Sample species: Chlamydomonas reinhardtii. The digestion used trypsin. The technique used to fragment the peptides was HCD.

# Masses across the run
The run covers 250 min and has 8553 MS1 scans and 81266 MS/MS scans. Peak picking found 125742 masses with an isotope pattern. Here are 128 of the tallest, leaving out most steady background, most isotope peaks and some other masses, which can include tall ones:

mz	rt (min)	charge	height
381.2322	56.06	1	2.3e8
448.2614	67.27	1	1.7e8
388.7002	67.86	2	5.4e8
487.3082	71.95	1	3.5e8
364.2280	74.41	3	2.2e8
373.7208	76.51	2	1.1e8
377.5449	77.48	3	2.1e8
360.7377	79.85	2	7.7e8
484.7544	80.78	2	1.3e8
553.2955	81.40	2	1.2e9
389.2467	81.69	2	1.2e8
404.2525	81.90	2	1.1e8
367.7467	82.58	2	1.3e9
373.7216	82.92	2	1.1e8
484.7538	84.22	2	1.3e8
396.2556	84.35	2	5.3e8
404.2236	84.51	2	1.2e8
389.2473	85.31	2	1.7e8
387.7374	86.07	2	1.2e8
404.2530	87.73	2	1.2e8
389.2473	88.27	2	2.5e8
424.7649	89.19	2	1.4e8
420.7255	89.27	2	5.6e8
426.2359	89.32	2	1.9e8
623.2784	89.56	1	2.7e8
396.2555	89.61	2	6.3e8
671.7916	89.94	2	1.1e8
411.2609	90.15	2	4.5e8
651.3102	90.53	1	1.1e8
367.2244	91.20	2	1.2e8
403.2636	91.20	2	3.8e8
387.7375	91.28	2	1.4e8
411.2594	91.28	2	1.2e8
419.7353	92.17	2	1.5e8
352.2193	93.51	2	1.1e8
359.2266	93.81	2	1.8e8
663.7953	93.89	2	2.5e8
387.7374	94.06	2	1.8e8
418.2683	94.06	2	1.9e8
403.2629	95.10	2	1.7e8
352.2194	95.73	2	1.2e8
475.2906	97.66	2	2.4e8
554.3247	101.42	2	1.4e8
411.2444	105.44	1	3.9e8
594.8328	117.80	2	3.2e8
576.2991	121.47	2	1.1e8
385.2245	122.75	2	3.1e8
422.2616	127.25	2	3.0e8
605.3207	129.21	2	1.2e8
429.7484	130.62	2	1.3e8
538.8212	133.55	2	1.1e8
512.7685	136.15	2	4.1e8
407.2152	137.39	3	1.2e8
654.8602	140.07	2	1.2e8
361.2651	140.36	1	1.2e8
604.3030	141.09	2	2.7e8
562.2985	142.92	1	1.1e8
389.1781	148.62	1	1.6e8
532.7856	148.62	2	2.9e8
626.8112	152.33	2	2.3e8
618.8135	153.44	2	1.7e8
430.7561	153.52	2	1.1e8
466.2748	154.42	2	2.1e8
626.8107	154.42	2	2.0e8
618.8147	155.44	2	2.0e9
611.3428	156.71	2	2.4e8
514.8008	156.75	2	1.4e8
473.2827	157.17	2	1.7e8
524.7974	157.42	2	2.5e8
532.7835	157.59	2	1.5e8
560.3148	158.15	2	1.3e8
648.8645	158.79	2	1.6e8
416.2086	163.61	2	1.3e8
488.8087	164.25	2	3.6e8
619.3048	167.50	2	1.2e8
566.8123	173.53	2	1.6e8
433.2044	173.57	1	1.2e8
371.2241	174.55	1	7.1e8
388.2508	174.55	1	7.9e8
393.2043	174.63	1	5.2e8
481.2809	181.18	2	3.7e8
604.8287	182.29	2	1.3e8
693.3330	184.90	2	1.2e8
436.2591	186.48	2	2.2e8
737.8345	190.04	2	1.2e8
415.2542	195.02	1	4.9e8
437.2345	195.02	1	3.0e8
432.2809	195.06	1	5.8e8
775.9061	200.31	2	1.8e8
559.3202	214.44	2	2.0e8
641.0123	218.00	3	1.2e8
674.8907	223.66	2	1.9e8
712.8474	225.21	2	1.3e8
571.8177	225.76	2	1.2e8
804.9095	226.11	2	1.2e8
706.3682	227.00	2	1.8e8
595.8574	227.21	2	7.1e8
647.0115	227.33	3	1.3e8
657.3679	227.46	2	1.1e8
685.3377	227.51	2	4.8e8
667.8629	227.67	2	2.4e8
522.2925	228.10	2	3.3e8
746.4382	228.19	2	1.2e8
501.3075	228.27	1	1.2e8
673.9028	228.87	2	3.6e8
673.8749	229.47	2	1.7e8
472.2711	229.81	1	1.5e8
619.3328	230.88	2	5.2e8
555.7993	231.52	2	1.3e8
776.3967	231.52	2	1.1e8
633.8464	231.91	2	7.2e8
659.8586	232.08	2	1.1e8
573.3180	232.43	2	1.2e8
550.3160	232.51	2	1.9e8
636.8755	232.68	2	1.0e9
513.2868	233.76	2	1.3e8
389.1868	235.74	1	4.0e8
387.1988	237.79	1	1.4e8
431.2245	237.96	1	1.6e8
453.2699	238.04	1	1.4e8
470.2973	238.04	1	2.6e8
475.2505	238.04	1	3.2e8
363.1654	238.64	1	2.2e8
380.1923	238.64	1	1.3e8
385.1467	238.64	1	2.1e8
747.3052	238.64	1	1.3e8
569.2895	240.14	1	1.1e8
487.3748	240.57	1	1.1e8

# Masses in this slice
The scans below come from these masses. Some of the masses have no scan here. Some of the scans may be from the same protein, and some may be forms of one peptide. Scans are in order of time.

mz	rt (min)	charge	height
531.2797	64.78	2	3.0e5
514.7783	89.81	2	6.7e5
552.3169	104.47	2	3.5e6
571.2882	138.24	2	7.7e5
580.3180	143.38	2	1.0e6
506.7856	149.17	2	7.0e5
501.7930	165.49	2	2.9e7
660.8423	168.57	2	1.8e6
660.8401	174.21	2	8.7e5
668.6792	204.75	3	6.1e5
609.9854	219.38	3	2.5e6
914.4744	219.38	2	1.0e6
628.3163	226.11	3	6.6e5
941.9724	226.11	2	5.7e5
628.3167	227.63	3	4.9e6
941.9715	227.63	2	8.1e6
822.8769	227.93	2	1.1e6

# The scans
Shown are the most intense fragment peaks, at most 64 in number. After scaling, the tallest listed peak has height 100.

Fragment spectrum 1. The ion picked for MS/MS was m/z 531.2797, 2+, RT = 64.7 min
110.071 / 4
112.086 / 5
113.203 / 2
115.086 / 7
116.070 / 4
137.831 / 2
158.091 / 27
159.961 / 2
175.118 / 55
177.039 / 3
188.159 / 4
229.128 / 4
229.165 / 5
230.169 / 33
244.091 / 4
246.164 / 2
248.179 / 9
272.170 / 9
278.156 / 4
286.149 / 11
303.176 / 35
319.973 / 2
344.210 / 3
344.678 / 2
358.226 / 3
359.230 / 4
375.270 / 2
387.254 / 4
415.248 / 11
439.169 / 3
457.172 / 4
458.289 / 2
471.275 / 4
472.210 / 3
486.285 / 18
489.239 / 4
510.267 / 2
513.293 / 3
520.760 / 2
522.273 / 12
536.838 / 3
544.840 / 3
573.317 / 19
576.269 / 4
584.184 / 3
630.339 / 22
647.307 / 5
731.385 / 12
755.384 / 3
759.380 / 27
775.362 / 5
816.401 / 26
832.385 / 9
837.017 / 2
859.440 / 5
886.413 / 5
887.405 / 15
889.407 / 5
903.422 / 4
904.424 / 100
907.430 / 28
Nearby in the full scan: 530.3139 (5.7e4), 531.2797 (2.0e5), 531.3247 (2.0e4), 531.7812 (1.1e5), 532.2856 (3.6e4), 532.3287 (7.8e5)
Labelled peaks:
175.12 y1
303.18 y3
230.17 tag ion
158.09 y1-NH3
759.38 b7
816.40 b8
630.34 b6
573.32 b5
486.29 b4
522.27 p-H2O++
731.39 a7
415.25 b3
286.15 y3-NH3
775.36 y9
112.09 immonium R-NH3
647.31 y7
229.13 y2-NH3
576.27 y6
387.25 a3
244.09 int GEG
489.24 y5
344.21 b2
472.21 y5-NH3
458.29 a4
Best candidate: (+229.16)-GGAASGEGAR
Confidence in the match: 0.99
From: a variant or close relative of PAS domain-containing protein (CHLRE_08g362050v5, A0A2K3DGK9)

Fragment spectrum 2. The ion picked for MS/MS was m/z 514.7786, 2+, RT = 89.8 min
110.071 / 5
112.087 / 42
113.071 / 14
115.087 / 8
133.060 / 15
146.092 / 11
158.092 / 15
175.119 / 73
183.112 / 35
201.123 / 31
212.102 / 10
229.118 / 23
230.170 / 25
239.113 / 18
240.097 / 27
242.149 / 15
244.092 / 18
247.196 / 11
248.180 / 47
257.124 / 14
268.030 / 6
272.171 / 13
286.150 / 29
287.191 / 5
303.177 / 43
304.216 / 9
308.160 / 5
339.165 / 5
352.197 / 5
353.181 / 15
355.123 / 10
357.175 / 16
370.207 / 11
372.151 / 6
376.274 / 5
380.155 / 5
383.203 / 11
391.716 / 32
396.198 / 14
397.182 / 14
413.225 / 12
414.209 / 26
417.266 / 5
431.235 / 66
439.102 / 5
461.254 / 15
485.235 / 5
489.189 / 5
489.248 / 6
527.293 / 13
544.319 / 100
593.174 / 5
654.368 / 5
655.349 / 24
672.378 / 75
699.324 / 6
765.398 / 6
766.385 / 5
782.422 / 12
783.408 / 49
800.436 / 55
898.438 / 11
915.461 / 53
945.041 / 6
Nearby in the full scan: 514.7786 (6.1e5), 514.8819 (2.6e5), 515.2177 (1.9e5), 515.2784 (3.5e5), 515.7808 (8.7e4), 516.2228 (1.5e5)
Labelled peaks:
544.32 y4
672.38 y5
175.12 y1
431.24 y3
800.44 y6
915.46 y7
783.41 y6-NH3
303.18 y2
112.09 immonium R-NH3
201.12 a2
286.15 y2-NH3
414.21 y3-NH3
655.35 y5-NH3
229.12 b2
244.09 int DQ
357.18 b3
158.09 y1-NH3
242.15 int QL
257.12 int QQ
527.29 y4-NH3
413.23 y3-H2O
370.21 int QQL
898.44 y7-NH3
372.15 int DQQ
339.17 b3-H2O
485.24 b4
Best candidate: LDQQLQQR
Confidence in the match: 0.99
From: 28 kDa inner dynein arm light chain, axonemal (IDA4, Q39604)

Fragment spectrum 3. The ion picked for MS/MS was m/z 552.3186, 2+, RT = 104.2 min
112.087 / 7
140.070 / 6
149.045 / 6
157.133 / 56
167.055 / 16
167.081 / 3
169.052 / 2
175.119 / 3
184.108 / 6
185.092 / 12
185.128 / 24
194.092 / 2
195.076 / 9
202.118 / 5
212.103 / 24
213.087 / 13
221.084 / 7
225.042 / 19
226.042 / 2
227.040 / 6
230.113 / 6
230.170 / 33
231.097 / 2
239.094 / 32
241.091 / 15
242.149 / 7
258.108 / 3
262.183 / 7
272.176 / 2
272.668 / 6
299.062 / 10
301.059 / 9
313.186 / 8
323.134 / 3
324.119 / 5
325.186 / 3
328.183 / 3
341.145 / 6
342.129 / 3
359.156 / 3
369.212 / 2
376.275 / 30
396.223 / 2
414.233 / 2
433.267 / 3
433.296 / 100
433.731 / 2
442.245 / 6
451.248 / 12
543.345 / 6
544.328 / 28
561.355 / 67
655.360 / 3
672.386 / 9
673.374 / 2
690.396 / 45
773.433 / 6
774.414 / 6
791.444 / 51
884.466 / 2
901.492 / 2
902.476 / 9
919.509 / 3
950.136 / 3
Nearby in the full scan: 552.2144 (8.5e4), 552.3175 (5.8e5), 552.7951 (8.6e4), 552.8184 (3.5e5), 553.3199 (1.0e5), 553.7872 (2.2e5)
Labelled peaks:
433.30 y2
561.36 y3
157.13 a2
791.44 y5
690.40 y4
230.17 tag ion
376.28 y1
544.33 y3-NH3
212.10 int QT-H2O
185.13 b2
213.09 int TE-H2O
451.25 y6-H2O++
672.39 y4-H2O
902.48 y6-NH3
313.19 b3
242.15 int LQ
230.11 int QT
773.43 y5-H2O
341.15 int QTE-H2O
543.35 y3-H2O
774.41 y5-NH3
202.12 int QT-CO
359.16 int QTE
258.11 int EQ
919.51 y6
414.23 b4
396.22 y5++
231.10 int TE
901.49 y6-H2O
673.37 y4-NH3
Best candidate: ALQTEQGK(+229.16)
Confidence in the match: 0.99
From: 28 kDa inner dynein arm light chain, axonemal (IDA4, Q39604)

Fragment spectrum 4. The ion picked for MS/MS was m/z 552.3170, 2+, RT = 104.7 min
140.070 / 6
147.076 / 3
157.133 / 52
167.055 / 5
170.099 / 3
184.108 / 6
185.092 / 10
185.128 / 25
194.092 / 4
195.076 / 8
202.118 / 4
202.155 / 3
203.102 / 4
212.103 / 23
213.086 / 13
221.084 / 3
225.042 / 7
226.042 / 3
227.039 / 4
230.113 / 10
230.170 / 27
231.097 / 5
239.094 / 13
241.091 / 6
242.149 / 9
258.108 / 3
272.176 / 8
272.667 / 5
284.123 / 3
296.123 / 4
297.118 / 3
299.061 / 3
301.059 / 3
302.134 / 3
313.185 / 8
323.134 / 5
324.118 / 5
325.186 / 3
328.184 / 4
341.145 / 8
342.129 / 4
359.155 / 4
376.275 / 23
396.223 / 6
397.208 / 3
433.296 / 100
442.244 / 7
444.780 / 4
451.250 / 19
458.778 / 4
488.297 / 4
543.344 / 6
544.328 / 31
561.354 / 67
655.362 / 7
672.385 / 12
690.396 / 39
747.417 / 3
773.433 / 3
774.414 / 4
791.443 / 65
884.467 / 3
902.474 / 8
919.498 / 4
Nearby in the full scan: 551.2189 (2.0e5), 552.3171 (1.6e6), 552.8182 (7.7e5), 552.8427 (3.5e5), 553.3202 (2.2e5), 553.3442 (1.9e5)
Same precursor as scan 3. The peaks in common include scan 3's b3, y1, y2, y3, y4, y5, y5++ and y6.
Labelled peaks:
433.30 y2
561.35 y3
791.44 y5
157.13 a2
690.40 y4
544.33 y3-NH3
230.17 tag ion
185.13 b2
212.10 int QT-H2O
376.28 y1
451.25 y6-H2O++
213.09 int TE-H2O
672.39 y4-H2O
230.11 int QT
242.15 int LQ
341.15 int QTE-H2O
902.47 y6-NH3
313.19 b3
396.22 y5++
543.34 y3-H2O
231.10 int TE
919.50 y6
774.41 y5-NH3
203.10 int TE-CO
202.12 int QT-CO
359.16 int QTE
773.43 y5-H2O
397.21 b4-NH3
258.11 int EQ
Best candidate: ALQTEQGK(+229.16)
Confidence in the match: 0.99
From: 28 kDa inner dynein arm light chain, axonemal (IDA4, Q39604)

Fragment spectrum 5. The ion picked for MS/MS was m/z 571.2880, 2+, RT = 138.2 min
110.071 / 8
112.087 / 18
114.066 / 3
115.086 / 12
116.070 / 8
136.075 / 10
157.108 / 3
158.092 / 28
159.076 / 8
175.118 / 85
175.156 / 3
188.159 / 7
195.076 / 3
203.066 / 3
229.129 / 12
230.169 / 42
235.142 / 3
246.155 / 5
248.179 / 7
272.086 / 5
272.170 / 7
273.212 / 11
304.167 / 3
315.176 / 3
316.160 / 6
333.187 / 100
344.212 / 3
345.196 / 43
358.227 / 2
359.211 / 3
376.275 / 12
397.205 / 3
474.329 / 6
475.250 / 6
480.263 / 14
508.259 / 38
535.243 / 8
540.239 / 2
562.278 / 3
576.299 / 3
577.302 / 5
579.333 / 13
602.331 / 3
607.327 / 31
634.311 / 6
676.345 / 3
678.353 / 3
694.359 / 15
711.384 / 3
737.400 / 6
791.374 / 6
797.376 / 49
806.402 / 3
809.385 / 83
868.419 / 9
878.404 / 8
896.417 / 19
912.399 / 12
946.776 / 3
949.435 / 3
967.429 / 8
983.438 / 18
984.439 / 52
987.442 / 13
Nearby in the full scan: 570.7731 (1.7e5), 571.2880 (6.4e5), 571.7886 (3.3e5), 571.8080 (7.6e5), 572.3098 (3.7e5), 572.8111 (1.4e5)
Labelled peaks:
333.19 y3
175.12 y1
809.39 b5
797.38 y7
345.20 b1
230.17 tag ion
508.26 b2
607.33 b3
158.09 y1-NH3
896.42 b6
112.09 immonium R-NH3
694.36 b4
480.26 a2
579.33 a3
229.13 y2-NH3
136.08 immonium Y
868.42 a6
159.08 int SA
878.40 b6-H2O
535.24 y5
316.16 y3-NH3
634.31 y6
791.37 b5-H2O
246.16 y2
203.07 int SD
676.35 b4-H2O
562.28 p-H2O++
157.11 y1-H2O
949.44 b7-H2O
315.18 y3-H2O
Best candidate: (+229.16)-DYVSDSAR
Confidence in the match: 0.99
From: Uncharacterized protein (CHLRE_01g003516v5, A0A2K3E4X7)

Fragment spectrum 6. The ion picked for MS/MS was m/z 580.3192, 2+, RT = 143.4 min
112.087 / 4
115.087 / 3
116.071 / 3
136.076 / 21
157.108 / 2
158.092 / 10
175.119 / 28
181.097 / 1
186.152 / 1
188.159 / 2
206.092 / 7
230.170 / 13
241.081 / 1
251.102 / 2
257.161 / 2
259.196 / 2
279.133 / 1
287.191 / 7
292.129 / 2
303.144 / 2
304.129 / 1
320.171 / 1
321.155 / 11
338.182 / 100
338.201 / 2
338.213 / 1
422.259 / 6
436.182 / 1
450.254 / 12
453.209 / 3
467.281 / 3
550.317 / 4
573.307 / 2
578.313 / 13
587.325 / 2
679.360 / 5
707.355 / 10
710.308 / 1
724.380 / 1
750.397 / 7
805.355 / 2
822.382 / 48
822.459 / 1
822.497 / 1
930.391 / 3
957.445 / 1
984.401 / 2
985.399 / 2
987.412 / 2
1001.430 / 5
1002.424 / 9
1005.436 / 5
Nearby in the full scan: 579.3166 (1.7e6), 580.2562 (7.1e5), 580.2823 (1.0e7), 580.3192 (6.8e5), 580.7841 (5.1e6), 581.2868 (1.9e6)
Labelled peaks:
175.12 y1
230.17 tag ion
158.09 y1-NH3
112.09 immonium R-NH3
573.31 b3
587.33 y6
157.11 y1-H2O
Best candidate: (+229.16)-EVDVANGAR
Confidence in the match: 0.85
Next best: another sequence or form (prob. 0.15)
From: 40S ribosomal protein S7 (CHLRE_12g498900v5, A8JGI9)
Likely also present: (+229.16)-GYQEDYR, 2+, precursor 580.28. Ions: y2 338.18, b2 450.25, y3 453.21, b3 578.31, b4 707.36, y5 710.31, b5 822.38

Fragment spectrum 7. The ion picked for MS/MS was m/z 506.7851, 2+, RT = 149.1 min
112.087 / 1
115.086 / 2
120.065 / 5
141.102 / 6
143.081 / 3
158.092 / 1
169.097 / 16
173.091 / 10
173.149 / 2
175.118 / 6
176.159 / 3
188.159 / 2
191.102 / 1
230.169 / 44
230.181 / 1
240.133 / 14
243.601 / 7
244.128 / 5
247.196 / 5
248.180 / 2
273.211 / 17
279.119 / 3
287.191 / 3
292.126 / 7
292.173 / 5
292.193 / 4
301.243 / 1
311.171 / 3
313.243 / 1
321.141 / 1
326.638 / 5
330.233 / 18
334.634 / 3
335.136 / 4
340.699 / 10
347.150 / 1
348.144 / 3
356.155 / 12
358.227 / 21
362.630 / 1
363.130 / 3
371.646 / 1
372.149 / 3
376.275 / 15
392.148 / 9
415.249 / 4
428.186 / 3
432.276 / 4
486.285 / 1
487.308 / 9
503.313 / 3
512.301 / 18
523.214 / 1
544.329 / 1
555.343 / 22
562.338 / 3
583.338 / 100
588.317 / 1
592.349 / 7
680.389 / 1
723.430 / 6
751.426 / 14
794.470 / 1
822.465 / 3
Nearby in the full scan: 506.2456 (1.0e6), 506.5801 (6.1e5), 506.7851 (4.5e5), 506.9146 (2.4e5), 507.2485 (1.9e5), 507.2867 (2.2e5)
Labelled peaks:
583.34 b5
230.17 tag ion
555.34 a5
358.23 b2
512.30 b4
330.23 a2
169.10 int AP
240.13 int APA
751.43 b7
173.09 y2-H2O
723.43 a7
141.10 int AP-CO
120.07 y1
244.13 y3-H2O
311.17 int APAA
822.47 b8
287.19 b1
143.08 int AA
115.09 int AA-CO
680.39 b6
191.10 y2
794.47 a8
Best candidate: (+229.16)-GAPGAPAAAT
Confidence in the match: 0.99
From: 28 kDa inner dynein arm light chain, axonemal (IDA4, Q39604)

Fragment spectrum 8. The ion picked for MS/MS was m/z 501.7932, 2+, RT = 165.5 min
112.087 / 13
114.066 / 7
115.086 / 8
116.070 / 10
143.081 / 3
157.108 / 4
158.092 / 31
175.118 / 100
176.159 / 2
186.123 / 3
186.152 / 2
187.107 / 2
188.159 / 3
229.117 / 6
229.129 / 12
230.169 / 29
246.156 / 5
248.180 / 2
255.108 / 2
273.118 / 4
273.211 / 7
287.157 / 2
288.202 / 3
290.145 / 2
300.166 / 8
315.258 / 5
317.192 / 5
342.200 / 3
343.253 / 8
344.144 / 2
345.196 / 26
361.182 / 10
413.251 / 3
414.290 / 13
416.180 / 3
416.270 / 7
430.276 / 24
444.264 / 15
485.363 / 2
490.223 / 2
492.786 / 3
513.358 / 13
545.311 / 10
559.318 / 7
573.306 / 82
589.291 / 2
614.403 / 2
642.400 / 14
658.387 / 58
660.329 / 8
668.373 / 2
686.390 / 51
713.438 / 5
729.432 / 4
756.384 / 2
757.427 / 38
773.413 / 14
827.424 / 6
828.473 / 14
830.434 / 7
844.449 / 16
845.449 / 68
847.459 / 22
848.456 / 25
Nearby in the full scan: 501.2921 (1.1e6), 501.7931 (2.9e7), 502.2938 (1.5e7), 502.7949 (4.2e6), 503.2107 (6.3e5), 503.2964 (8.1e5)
Labelled peaks:
175.12 y1
573.31 b3
658.39 y6
686.39 b4
757.43 b5
158.09 y1-NH3
230.17 tag ion
345.20 b1
430.28 y4
444.26 b2
112.09 immonium R-NH3
229.13 y2-NH3
545.31 a3
300.17 y3-NH3
115.09 int AA-CO
416.27 a2
559.32 y5
229.12 int VE
246.16 y2
317.19 y3
157.11 y1-H2O
729.43 a5
492.79 p-H2O++
143.08 int AA
413.25 y4-NH3
342.20 int VEI
668.37 b4-H2O
Best candidate: (+229.16)-DVEIAAR
Confidence in the match: 0.90
From: PAS domain-containing protein (CHLRE_08g362050v5, A0A2K3DGK9)

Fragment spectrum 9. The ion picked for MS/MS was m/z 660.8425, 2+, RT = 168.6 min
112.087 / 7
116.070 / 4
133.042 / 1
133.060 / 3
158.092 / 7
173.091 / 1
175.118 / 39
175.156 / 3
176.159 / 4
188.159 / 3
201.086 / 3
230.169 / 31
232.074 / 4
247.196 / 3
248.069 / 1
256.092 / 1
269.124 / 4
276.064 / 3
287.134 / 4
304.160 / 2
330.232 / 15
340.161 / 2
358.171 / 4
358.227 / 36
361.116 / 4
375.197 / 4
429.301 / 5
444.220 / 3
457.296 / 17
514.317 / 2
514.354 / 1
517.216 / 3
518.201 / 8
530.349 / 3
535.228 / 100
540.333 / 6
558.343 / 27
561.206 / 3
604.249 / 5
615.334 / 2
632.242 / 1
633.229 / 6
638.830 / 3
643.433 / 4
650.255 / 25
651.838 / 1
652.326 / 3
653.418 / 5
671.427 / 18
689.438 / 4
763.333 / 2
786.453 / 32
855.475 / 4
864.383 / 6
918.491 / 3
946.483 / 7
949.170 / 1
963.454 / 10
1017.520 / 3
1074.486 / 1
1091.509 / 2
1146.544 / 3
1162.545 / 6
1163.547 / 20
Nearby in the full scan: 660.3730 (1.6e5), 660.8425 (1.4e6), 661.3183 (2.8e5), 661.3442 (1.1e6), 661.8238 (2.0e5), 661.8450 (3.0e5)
Labelled peaks:
535.23 y4
175.12 y1
358.23 b1
786.45 b5
230.17 tag ion
558.34 b3
650.26 y5
671.43 b4
457.30 b2
330.23 a1
963.45 y8
518.20 y4-NH3
158.09 y1-NH3
946.48 b6
112.09 immonium R-NH3
864.38 y7
633.23 y5-NH3
540.33 b3-H2O
429.30 a2
653.42 b4-H2O
358.17 y3-NH3
375.20 y3
287.13 y2-NH3
232.07 int C(+57.02)A
361.12 int C(+57.02)AE
643.43 a4
276.06 int N(+0.98)C(+57.02)
1017.52 b7
201.09 int AE
517.22 y4-H2O
530.35 a3
918.49 a6
652.33 p-NH3++
763.33 y6
304.16 y2
133.04 immonium C(cam)
632.24 y5-H2O
173.09 int AE-CO
651.84 p-H2O++
248.07 int N(+0.98)C(+57.02)-CO
Best candidate: (+229.16)-QVTIN(+0.98)C(+57.02)AER
Confidence in the match: 0.99
From: 28 kDa inner dynein arm light chain, axonemal (IDA4, Q39604)

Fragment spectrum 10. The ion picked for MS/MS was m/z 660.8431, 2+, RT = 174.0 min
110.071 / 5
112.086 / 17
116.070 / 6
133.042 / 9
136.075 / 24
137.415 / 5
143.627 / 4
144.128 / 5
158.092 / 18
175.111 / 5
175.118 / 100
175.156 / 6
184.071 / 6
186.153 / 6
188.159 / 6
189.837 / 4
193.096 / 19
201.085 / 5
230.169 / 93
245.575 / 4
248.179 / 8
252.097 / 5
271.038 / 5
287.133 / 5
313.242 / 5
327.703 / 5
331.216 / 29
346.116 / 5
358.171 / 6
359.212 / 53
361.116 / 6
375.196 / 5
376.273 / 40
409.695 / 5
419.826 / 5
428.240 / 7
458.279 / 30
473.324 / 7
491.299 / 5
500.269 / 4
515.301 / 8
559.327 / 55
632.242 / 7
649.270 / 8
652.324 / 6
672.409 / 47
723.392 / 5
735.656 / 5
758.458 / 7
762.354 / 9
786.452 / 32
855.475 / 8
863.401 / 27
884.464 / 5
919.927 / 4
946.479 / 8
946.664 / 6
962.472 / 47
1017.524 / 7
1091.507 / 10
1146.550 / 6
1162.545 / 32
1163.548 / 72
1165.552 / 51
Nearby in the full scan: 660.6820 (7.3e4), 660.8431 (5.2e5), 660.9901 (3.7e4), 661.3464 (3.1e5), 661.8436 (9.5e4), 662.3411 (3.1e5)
The same precursor as scan 9, but 5 min later. A modification may sit on another residue here, which would move the fragments between the two sites. The peaks in common include scan 9's b5, b6, b7, y1 and y3.
Labelled peaks:
175.12 y1
230.17 tag ion
559.33 b3
359.21 b1
962.47 y8
672.41 b4
786.45 b5
458.28 b2
331.22 a1
863.40 y7
158.09 y1-NH3
112.09 immonium R-NH3
762.35 y6
133.04 immonium C(cam)
946.48 b6
649.27 y5
632.24 y5-NH3
758.46 a5
1017.52 b7
361.12 int C(+57.02)AE
652.32 p-NH3++
358.17 y3-NH3
346.12 int NC(+57.02)A
375.20 y3
287.13 y2-NH3
201.09 int AE
Best candidate: (+229.16)-Q(+0.98)VTINC(+57.02)AER
Confidence in the match: 0.99
From: 28 kDa inner dynein arm light chain, axonemal (IDA4, Q39604)

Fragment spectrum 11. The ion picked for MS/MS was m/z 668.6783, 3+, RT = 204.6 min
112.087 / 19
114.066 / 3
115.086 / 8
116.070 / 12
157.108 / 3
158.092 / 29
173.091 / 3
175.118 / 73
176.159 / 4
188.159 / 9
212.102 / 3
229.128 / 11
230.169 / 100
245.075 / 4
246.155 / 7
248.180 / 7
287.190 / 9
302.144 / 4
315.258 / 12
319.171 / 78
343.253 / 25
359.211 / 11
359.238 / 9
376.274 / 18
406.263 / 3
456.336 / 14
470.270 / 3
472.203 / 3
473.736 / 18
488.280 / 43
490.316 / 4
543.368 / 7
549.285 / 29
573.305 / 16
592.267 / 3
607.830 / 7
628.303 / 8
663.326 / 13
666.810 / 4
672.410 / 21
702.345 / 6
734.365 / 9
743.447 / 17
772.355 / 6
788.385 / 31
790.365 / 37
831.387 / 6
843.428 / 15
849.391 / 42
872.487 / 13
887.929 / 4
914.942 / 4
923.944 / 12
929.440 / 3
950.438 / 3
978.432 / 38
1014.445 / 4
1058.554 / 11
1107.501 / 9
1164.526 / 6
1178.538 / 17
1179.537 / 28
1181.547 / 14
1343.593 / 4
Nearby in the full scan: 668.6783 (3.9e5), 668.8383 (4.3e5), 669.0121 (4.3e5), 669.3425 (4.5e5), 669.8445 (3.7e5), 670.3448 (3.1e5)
Labelled peaks:
230.17 tag ion
319.17 y3
175.12 y1
790.37 y8
158.09 y1-NH3
343.25 b1
672.41 b4
112.09 immonium R-NH3
473.74 y9++
743.45 b5
843.43 b14++
456.34 b2
872.49 b6
315.26 a1
1058.55 b8
543.37 b3
607.83 b9++
772.36 y8-H2O
831.39 y16++
666.81 y13++
302.14 y3-NH3
592.27 y6
157.11 y1-H2O
929.44 y9-NH3
472.20 int PTSAD
Best candidate: (+229.16)-LISEAEADRPTSADGSR
Confidence in the match: 0.99
From: a variant or close relative of PAS domain-containing protein (CHLRE_08g362050v5, A0A2K3DGK9)

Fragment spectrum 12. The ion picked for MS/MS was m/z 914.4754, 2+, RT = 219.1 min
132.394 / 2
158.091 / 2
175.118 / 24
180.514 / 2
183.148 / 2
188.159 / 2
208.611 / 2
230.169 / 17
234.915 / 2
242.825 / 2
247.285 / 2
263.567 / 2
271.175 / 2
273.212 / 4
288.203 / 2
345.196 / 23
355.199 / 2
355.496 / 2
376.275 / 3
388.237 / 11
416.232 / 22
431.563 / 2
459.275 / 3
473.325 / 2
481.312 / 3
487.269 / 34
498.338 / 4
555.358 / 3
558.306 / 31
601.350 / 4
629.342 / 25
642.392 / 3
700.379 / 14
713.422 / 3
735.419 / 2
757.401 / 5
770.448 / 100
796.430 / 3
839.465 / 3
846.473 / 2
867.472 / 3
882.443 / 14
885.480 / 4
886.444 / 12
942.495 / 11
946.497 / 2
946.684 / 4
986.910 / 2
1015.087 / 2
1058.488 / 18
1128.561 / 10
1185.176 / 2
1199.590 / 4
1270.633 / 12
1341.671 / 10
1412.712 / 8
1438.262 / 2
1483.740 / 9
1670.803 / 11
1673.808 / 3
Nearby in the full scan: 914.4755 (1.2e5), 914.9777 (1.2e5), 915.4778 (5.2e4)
Labelled peaks:
770.45 y8
487.27 b3
558.31 b4
629.34 b5
175.12 y1
345.20 b1
416.23 b2
1058.49 b10
230.17 tag ion
700.38 b6
1270.63 y14
886.44 b8
942.50 y10
388.24 a2
1341.67 y15
1128.56 y12
1483.74 y17
1412.71 y16
757.40 b7
1199.59 y13
885.48 y9
498.34 y4
601.35 a5
555.36 y5
459.28 a3
642.39 y6
481.31 y4-NH3
867.47 y9-H2O
713.42 y7
271.18 y2-NH3
288.20 y2
355.20 int SGPL
158.09 y1-NH3
Best candidate: (+229.16)-DAAAAAGEGN(+0.98)GASGPLLR
Confidence in the match: 0.99
From: a variant or close relative of PAS domain-containing protein (CHLRE_08g362050v5, A0A2K3DGK9)

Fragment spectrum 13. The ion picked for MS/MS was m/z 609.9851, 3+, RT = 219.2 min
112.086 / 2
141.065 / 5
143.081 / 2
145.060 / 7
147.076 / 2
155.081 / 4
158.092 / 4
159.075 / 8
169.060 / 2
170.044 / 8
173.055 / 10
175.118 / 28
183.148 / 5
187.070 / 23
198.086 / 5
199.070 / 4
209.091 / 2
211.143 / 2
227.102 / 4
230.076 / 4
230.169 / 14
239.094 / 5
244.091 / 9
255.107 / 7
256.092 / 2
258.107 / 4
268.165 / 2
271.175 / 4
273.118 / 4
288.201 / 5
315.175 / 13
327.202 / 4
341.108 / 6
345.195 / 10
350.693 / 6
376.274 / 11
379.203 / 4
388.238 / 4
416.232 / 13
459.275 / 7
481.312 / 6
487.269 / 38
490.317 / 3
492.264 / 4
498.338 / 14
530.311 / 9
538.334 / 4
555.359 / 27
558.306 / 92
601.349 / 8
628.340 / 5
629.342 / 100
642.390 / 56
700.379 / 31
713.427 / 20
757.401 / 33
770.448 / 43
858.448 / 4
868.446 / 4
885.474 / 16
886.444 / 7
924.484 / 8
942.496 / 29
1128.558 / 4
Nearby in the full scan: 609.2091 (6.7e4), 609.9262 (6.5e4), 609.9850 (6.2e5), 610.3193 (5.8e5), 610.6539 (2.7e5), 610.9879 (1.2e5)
Same neutral mass as scan 12, at another charge and at about the same time. Recurring here: scan 12's y4, y5, y6, y7, y8, y9, y10 and y12.
Labelled peaks:
629.34 b5
558.31 b4
642.39 y6
770.45 y8
487.27 b3
757.40 b7
700.38 b6
942.50 y10
175.12 y1
555.36 y5
187.07 int GE
713.43 y7
885.47 y9
498.34 y4
230.17 tag ion
416.23 b2
345.20 b1
173.06 int GN(+0.98)
530.31 a4
244.09 int GEG
601.35 a5
924.48 y10-H2O
159.08 int AS
886.44 b8
459.28 a3
145.06 int SG
481.31 y4-NH3
141.07 int AS-H2O
183.15 int PL-CO
288.20 y2
258.11 int AGE
388.24 a2
858.45 a8
1128.56 y12
155.08 int GP
230.08 int GN(+0.98)G
538.33 y5-NH3
271.18 y2-NH3
273.12 int GASG
158.09 y1-NH3
211.14 int PL
112.09 immonium R-NH3
169.06 int GE-H2O
143.08 int AA
268.17 int GPL
Best candidate: (+229.16)-DAAAAAGEGN(+0.98)GASGPLLR
Confidence in the match: 0.99
From: a variant or close relative of PAS domain-containing protein (CHLRE_08g362050v5, A0A2K3DGK9)

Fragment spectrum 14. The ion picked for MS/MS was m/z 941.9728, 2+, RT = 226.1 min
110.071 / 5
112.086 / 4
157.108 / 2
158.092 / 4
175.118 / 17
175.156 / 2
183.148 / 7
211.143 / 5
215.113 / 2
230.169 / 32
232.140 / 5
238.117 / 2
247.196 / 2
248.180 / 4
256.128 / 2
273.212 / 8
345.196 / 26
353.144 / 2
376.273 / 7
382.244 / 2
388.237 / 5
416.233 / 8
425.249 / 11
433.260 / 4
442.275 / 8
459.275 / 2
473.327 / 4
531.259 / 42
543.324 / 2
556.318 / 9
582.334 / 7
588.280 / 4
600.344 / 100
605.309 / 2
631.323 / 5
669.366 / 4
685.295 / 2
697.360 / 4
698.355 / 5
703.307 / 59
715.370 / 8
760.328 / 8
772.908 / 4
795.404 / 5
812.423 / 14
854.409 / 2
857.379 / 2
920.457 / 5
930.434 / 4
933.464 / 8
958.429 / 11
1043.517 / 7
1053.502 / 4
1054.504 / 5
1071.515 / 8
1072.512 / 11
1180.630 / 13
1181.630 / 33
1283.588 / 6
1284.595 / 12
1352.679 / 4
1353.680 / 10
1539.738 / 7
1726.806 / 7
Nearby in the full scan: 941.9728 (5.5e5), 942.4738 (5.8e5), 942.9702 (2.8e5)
Labelled peaks:
600.34 y6
703.31 b5
531.26 b3
230.17 tag ion
345.20 b1
175.12 y1
812.42 y8
1180.63 y12
958.43 b8
425.25 y4-NH3
1071.52 b9
715.37 y7
442.28 y4
760.33 b6
416.23 b2
582.33 y6-H2O
183.15 int LP-CO
1043.52 a9
1283.59 b11
211.14 int LP
1054.50 b9-H2O 13C
795.40 y8-NH3
232.14 y2
388.24 a2
158.09 y1-NH3
1053.50 b9-H2O
930.43 a8
588.28 b4
697.36 y7-H2O
112.09 immonium R-NH3
1352.68 y14
238.12 int GPT-H2O
157.11 y1-H2O
685.30 b5-H2O
256.13 int GPT
215.11 y2-NH3
857.38 b7
543.32 y5
Best candidate: (+229.16)-DADGDGPTLPDGTPIGR
Confidence in the match: 0.99
From: PAS domain-containing protein (CHLRE_08g362050v5, A0A2K3DGK9)

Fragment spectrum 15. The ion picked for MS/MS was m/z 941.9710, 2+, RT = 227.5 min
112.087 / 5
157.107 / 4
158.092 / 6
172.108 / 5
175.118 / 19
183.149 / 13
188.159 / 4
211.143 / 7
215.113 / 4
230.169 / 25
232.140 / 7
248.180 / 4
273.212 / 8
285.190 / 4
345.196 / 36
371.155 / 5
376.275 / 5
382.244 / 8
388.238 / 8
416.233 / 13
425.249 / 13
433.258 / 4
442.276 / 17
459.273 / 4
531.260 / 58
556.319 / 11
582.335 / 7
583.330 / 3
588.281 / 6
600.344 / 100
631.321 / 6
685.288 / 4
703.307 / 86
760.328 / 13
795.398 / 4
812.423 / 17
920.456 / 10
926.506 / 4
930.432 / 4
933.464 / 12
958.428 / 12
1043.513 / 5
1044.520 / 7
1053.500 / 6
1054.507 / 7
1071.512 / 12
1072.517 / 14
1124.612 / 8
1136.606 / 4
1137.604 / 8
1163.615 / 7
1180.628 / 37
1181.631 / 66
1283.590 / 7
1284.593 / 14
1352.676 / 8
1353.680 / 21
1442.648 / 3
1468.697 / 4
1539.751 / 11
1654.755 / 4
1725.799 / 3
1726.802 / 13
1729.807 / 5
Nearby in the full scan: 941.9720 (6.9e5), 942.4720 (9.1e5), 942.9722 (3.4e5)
The same precursor as scan 14. Shared peaks include scan 14's b11, y1, y2, y4, y6, y8, y12 and y14.
Labelled peaks:
600.34 y6
703.31 b5
531.26 b3
1180.63 y12
345.20 b1
230.17 tag ion
175.12 y1
442.28 y4
812.42 y8
1072.52 b9 13C
416.23 b2
183.15 int LP-CO
760.33 b6
425.25 y4-NH3
958.43 b8
1071.51 b9
1352.68 y14
388.24 a2
582.34 y6-H2O
211.14 int LP
1283.59 b11
232.14 y2
1054.51 b9-H2O 13C
588.28 b4
158.09 y1-NH3
1053.50 b9-H2O
371.16 int DGPT
112.09 immonium R-NH3
1043.51 a9
930.43 a8
157.11 y1-H2O
215.11 y2-NH3
795.40 y8-NH3
Best candidate: (+229.16)-DADGDGPTLPDGTPIGR
Confidence in the match: 0.99
From: PAS domain-containing protein (CHLRE_08g362050v5, A0A2K3DGK9)

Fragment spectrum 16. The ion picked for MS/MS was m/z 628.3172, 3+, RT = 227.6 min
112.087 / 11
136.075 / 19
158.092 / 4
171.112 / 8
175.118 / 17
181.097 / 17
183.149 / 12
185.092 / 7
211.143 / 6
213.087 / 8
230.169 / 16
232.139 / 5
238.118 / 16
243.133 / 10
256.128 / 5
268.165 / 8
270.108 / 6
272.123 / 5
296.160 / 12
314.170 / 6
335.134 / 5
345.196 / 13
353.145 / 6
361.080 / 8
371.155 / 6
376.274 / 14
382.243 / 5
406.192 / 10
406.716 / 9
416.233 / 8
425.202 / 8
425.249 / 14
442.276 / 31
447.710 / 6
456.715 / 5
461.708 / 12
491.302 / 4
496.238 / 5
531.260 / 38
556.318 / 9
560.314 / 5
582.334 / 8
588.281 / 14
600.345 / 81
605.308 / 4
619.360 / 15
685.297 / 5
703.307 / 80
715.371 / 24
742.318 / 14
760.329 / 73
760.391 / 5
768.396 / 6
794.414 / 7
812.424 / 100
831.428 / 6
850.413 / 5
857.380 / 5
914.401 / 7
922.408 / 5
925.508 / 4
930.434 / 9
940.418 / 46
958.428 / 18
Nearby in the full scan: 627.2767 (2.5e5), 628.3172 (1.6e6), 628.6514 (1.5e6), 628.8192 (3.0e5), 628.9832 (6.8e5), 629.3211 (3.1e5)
The same neutral mass as scan 14, in a different charge state. The peaks in common include that scan's b7, b8, y1, y2, y4, y6, y7 and y8.
Labelled peaks:
812.42 y8
600.35 y6
703.31 b5
760.33 b6
940.42 b8-H2O
531.26 b3
442.28 y4
715.37 y7
958.43 b8
175.12 y1
230.17 tag ion
238.12 int GPT-H2O
588.28 b4
742.32 b6-H2O
425.25 y4-NH3
345.20 b1
183.15 int LP-CO
112.09 immonium R-NH3
930.43 a8
406.72 y8++
213.09 int PD
416.23 b2
171.11 int IG
582.33 y6-H2O
268.17 int PIG
794.41 y8-H2O
185.09 int PD-CO
270.11 int DGP
371.16 int DGPT
211.14 int LP
857.38 b7
685.30 b5-H2O
256.13 int GPT
232.14 y2
158.09 y1-NH3
925.51 y9
Best candidate: (+229.16)-DADGDGPTLPDGTPIGR
Confidence in the match: 0.99
From: PAS domain-containing protein (CHLRE_08g362050v5, A0A2K3DGK9)

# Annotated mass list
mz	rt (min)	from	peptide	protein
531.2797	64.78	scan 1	(+229.16)-GGAASGEGAR	a variant or close relative of PAS domain-containing protein (A0A2K3DGK9)
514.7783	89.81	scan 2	LDQQLQQR	IDA4
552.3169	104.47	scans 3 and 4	ALQTEQGK(+229.16)	IDA4
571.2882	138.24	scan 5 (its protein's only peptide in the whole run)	(+229.16)-DYVSDSAR	Uncharacterized protein (A0A2K3E4X7) (rests on one peptide)
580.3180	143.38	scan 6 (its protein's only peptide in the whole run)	(+229.16)-EVDVANGAR	40S ribosomal protein S7 (A8JGI9) (rests on one peptide)
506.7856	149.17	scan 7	(+229.16)-GAPGAPAAAT	IDA4
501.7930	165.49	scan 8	(+229.16)-DVEIAAR	PAS domain-containing protein (A0A2K3DGK9)
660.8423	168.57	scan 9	(+229.16)-QVTIN(+0.98)C(+57.02)AER	IDA4
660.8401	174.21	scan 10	(+229.16)-Q(+0.98)VTINC(+57.02)AER	IDA4
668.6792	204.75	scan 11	(+229.16)-LISEAEADRPTSADGSR	a variant or close relative of PAS domain-containing protein (A0A2K3DGK9)
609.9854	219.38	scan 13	(+229.16)-DAAAAAGEGN(+0.98)GASGPLLR	a variant or close relative of PAS domain-containing protein (A0A2K3DGK9)
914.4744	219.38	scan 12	(+229.16)-DAAAAAGEGN(+0.98)GASGPLLR	a variant or close relative of PAS domain-containing protein (A0A2K3DGK9)
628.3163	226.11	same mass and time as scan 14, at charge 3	(+229.16)-DADGDGPTLPDGTPIGR	PAS domain-containing protein (A0A2K3DGK9)
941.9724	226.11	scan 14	(+229.16)-DADGDGPTLPDGTPIGR	PAS domain-containing protein (A0A2K3DGK9)
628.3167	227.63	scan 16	(+229.16)-DADGDGPTLPDGTPIGR	PAS domain-containing protein (A0A2K3DGK9)
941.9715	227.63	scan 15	(+229.16)-DADGDGPTLPDGTPIGR	PAS domain-containing protein (A0A2K3DGK9)
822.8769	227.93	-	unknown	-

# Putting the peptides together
- Scans 1, 8, 11, 12, 13, 14, 15 and 16: 5 peptides of PAS domain-containing protein (CHLRE_08g362050v5, A0A2K3DGK9) or of its close relatives.
- Scans 2, 3, 4, 7, 9 and 10: 4 peptides of 28 kDa inner dynein arm light chain, axonemal (IDA4, Q39604). These scans cover residues 90-97, 122-130, 163-170 and 244-253 of its 253 residues.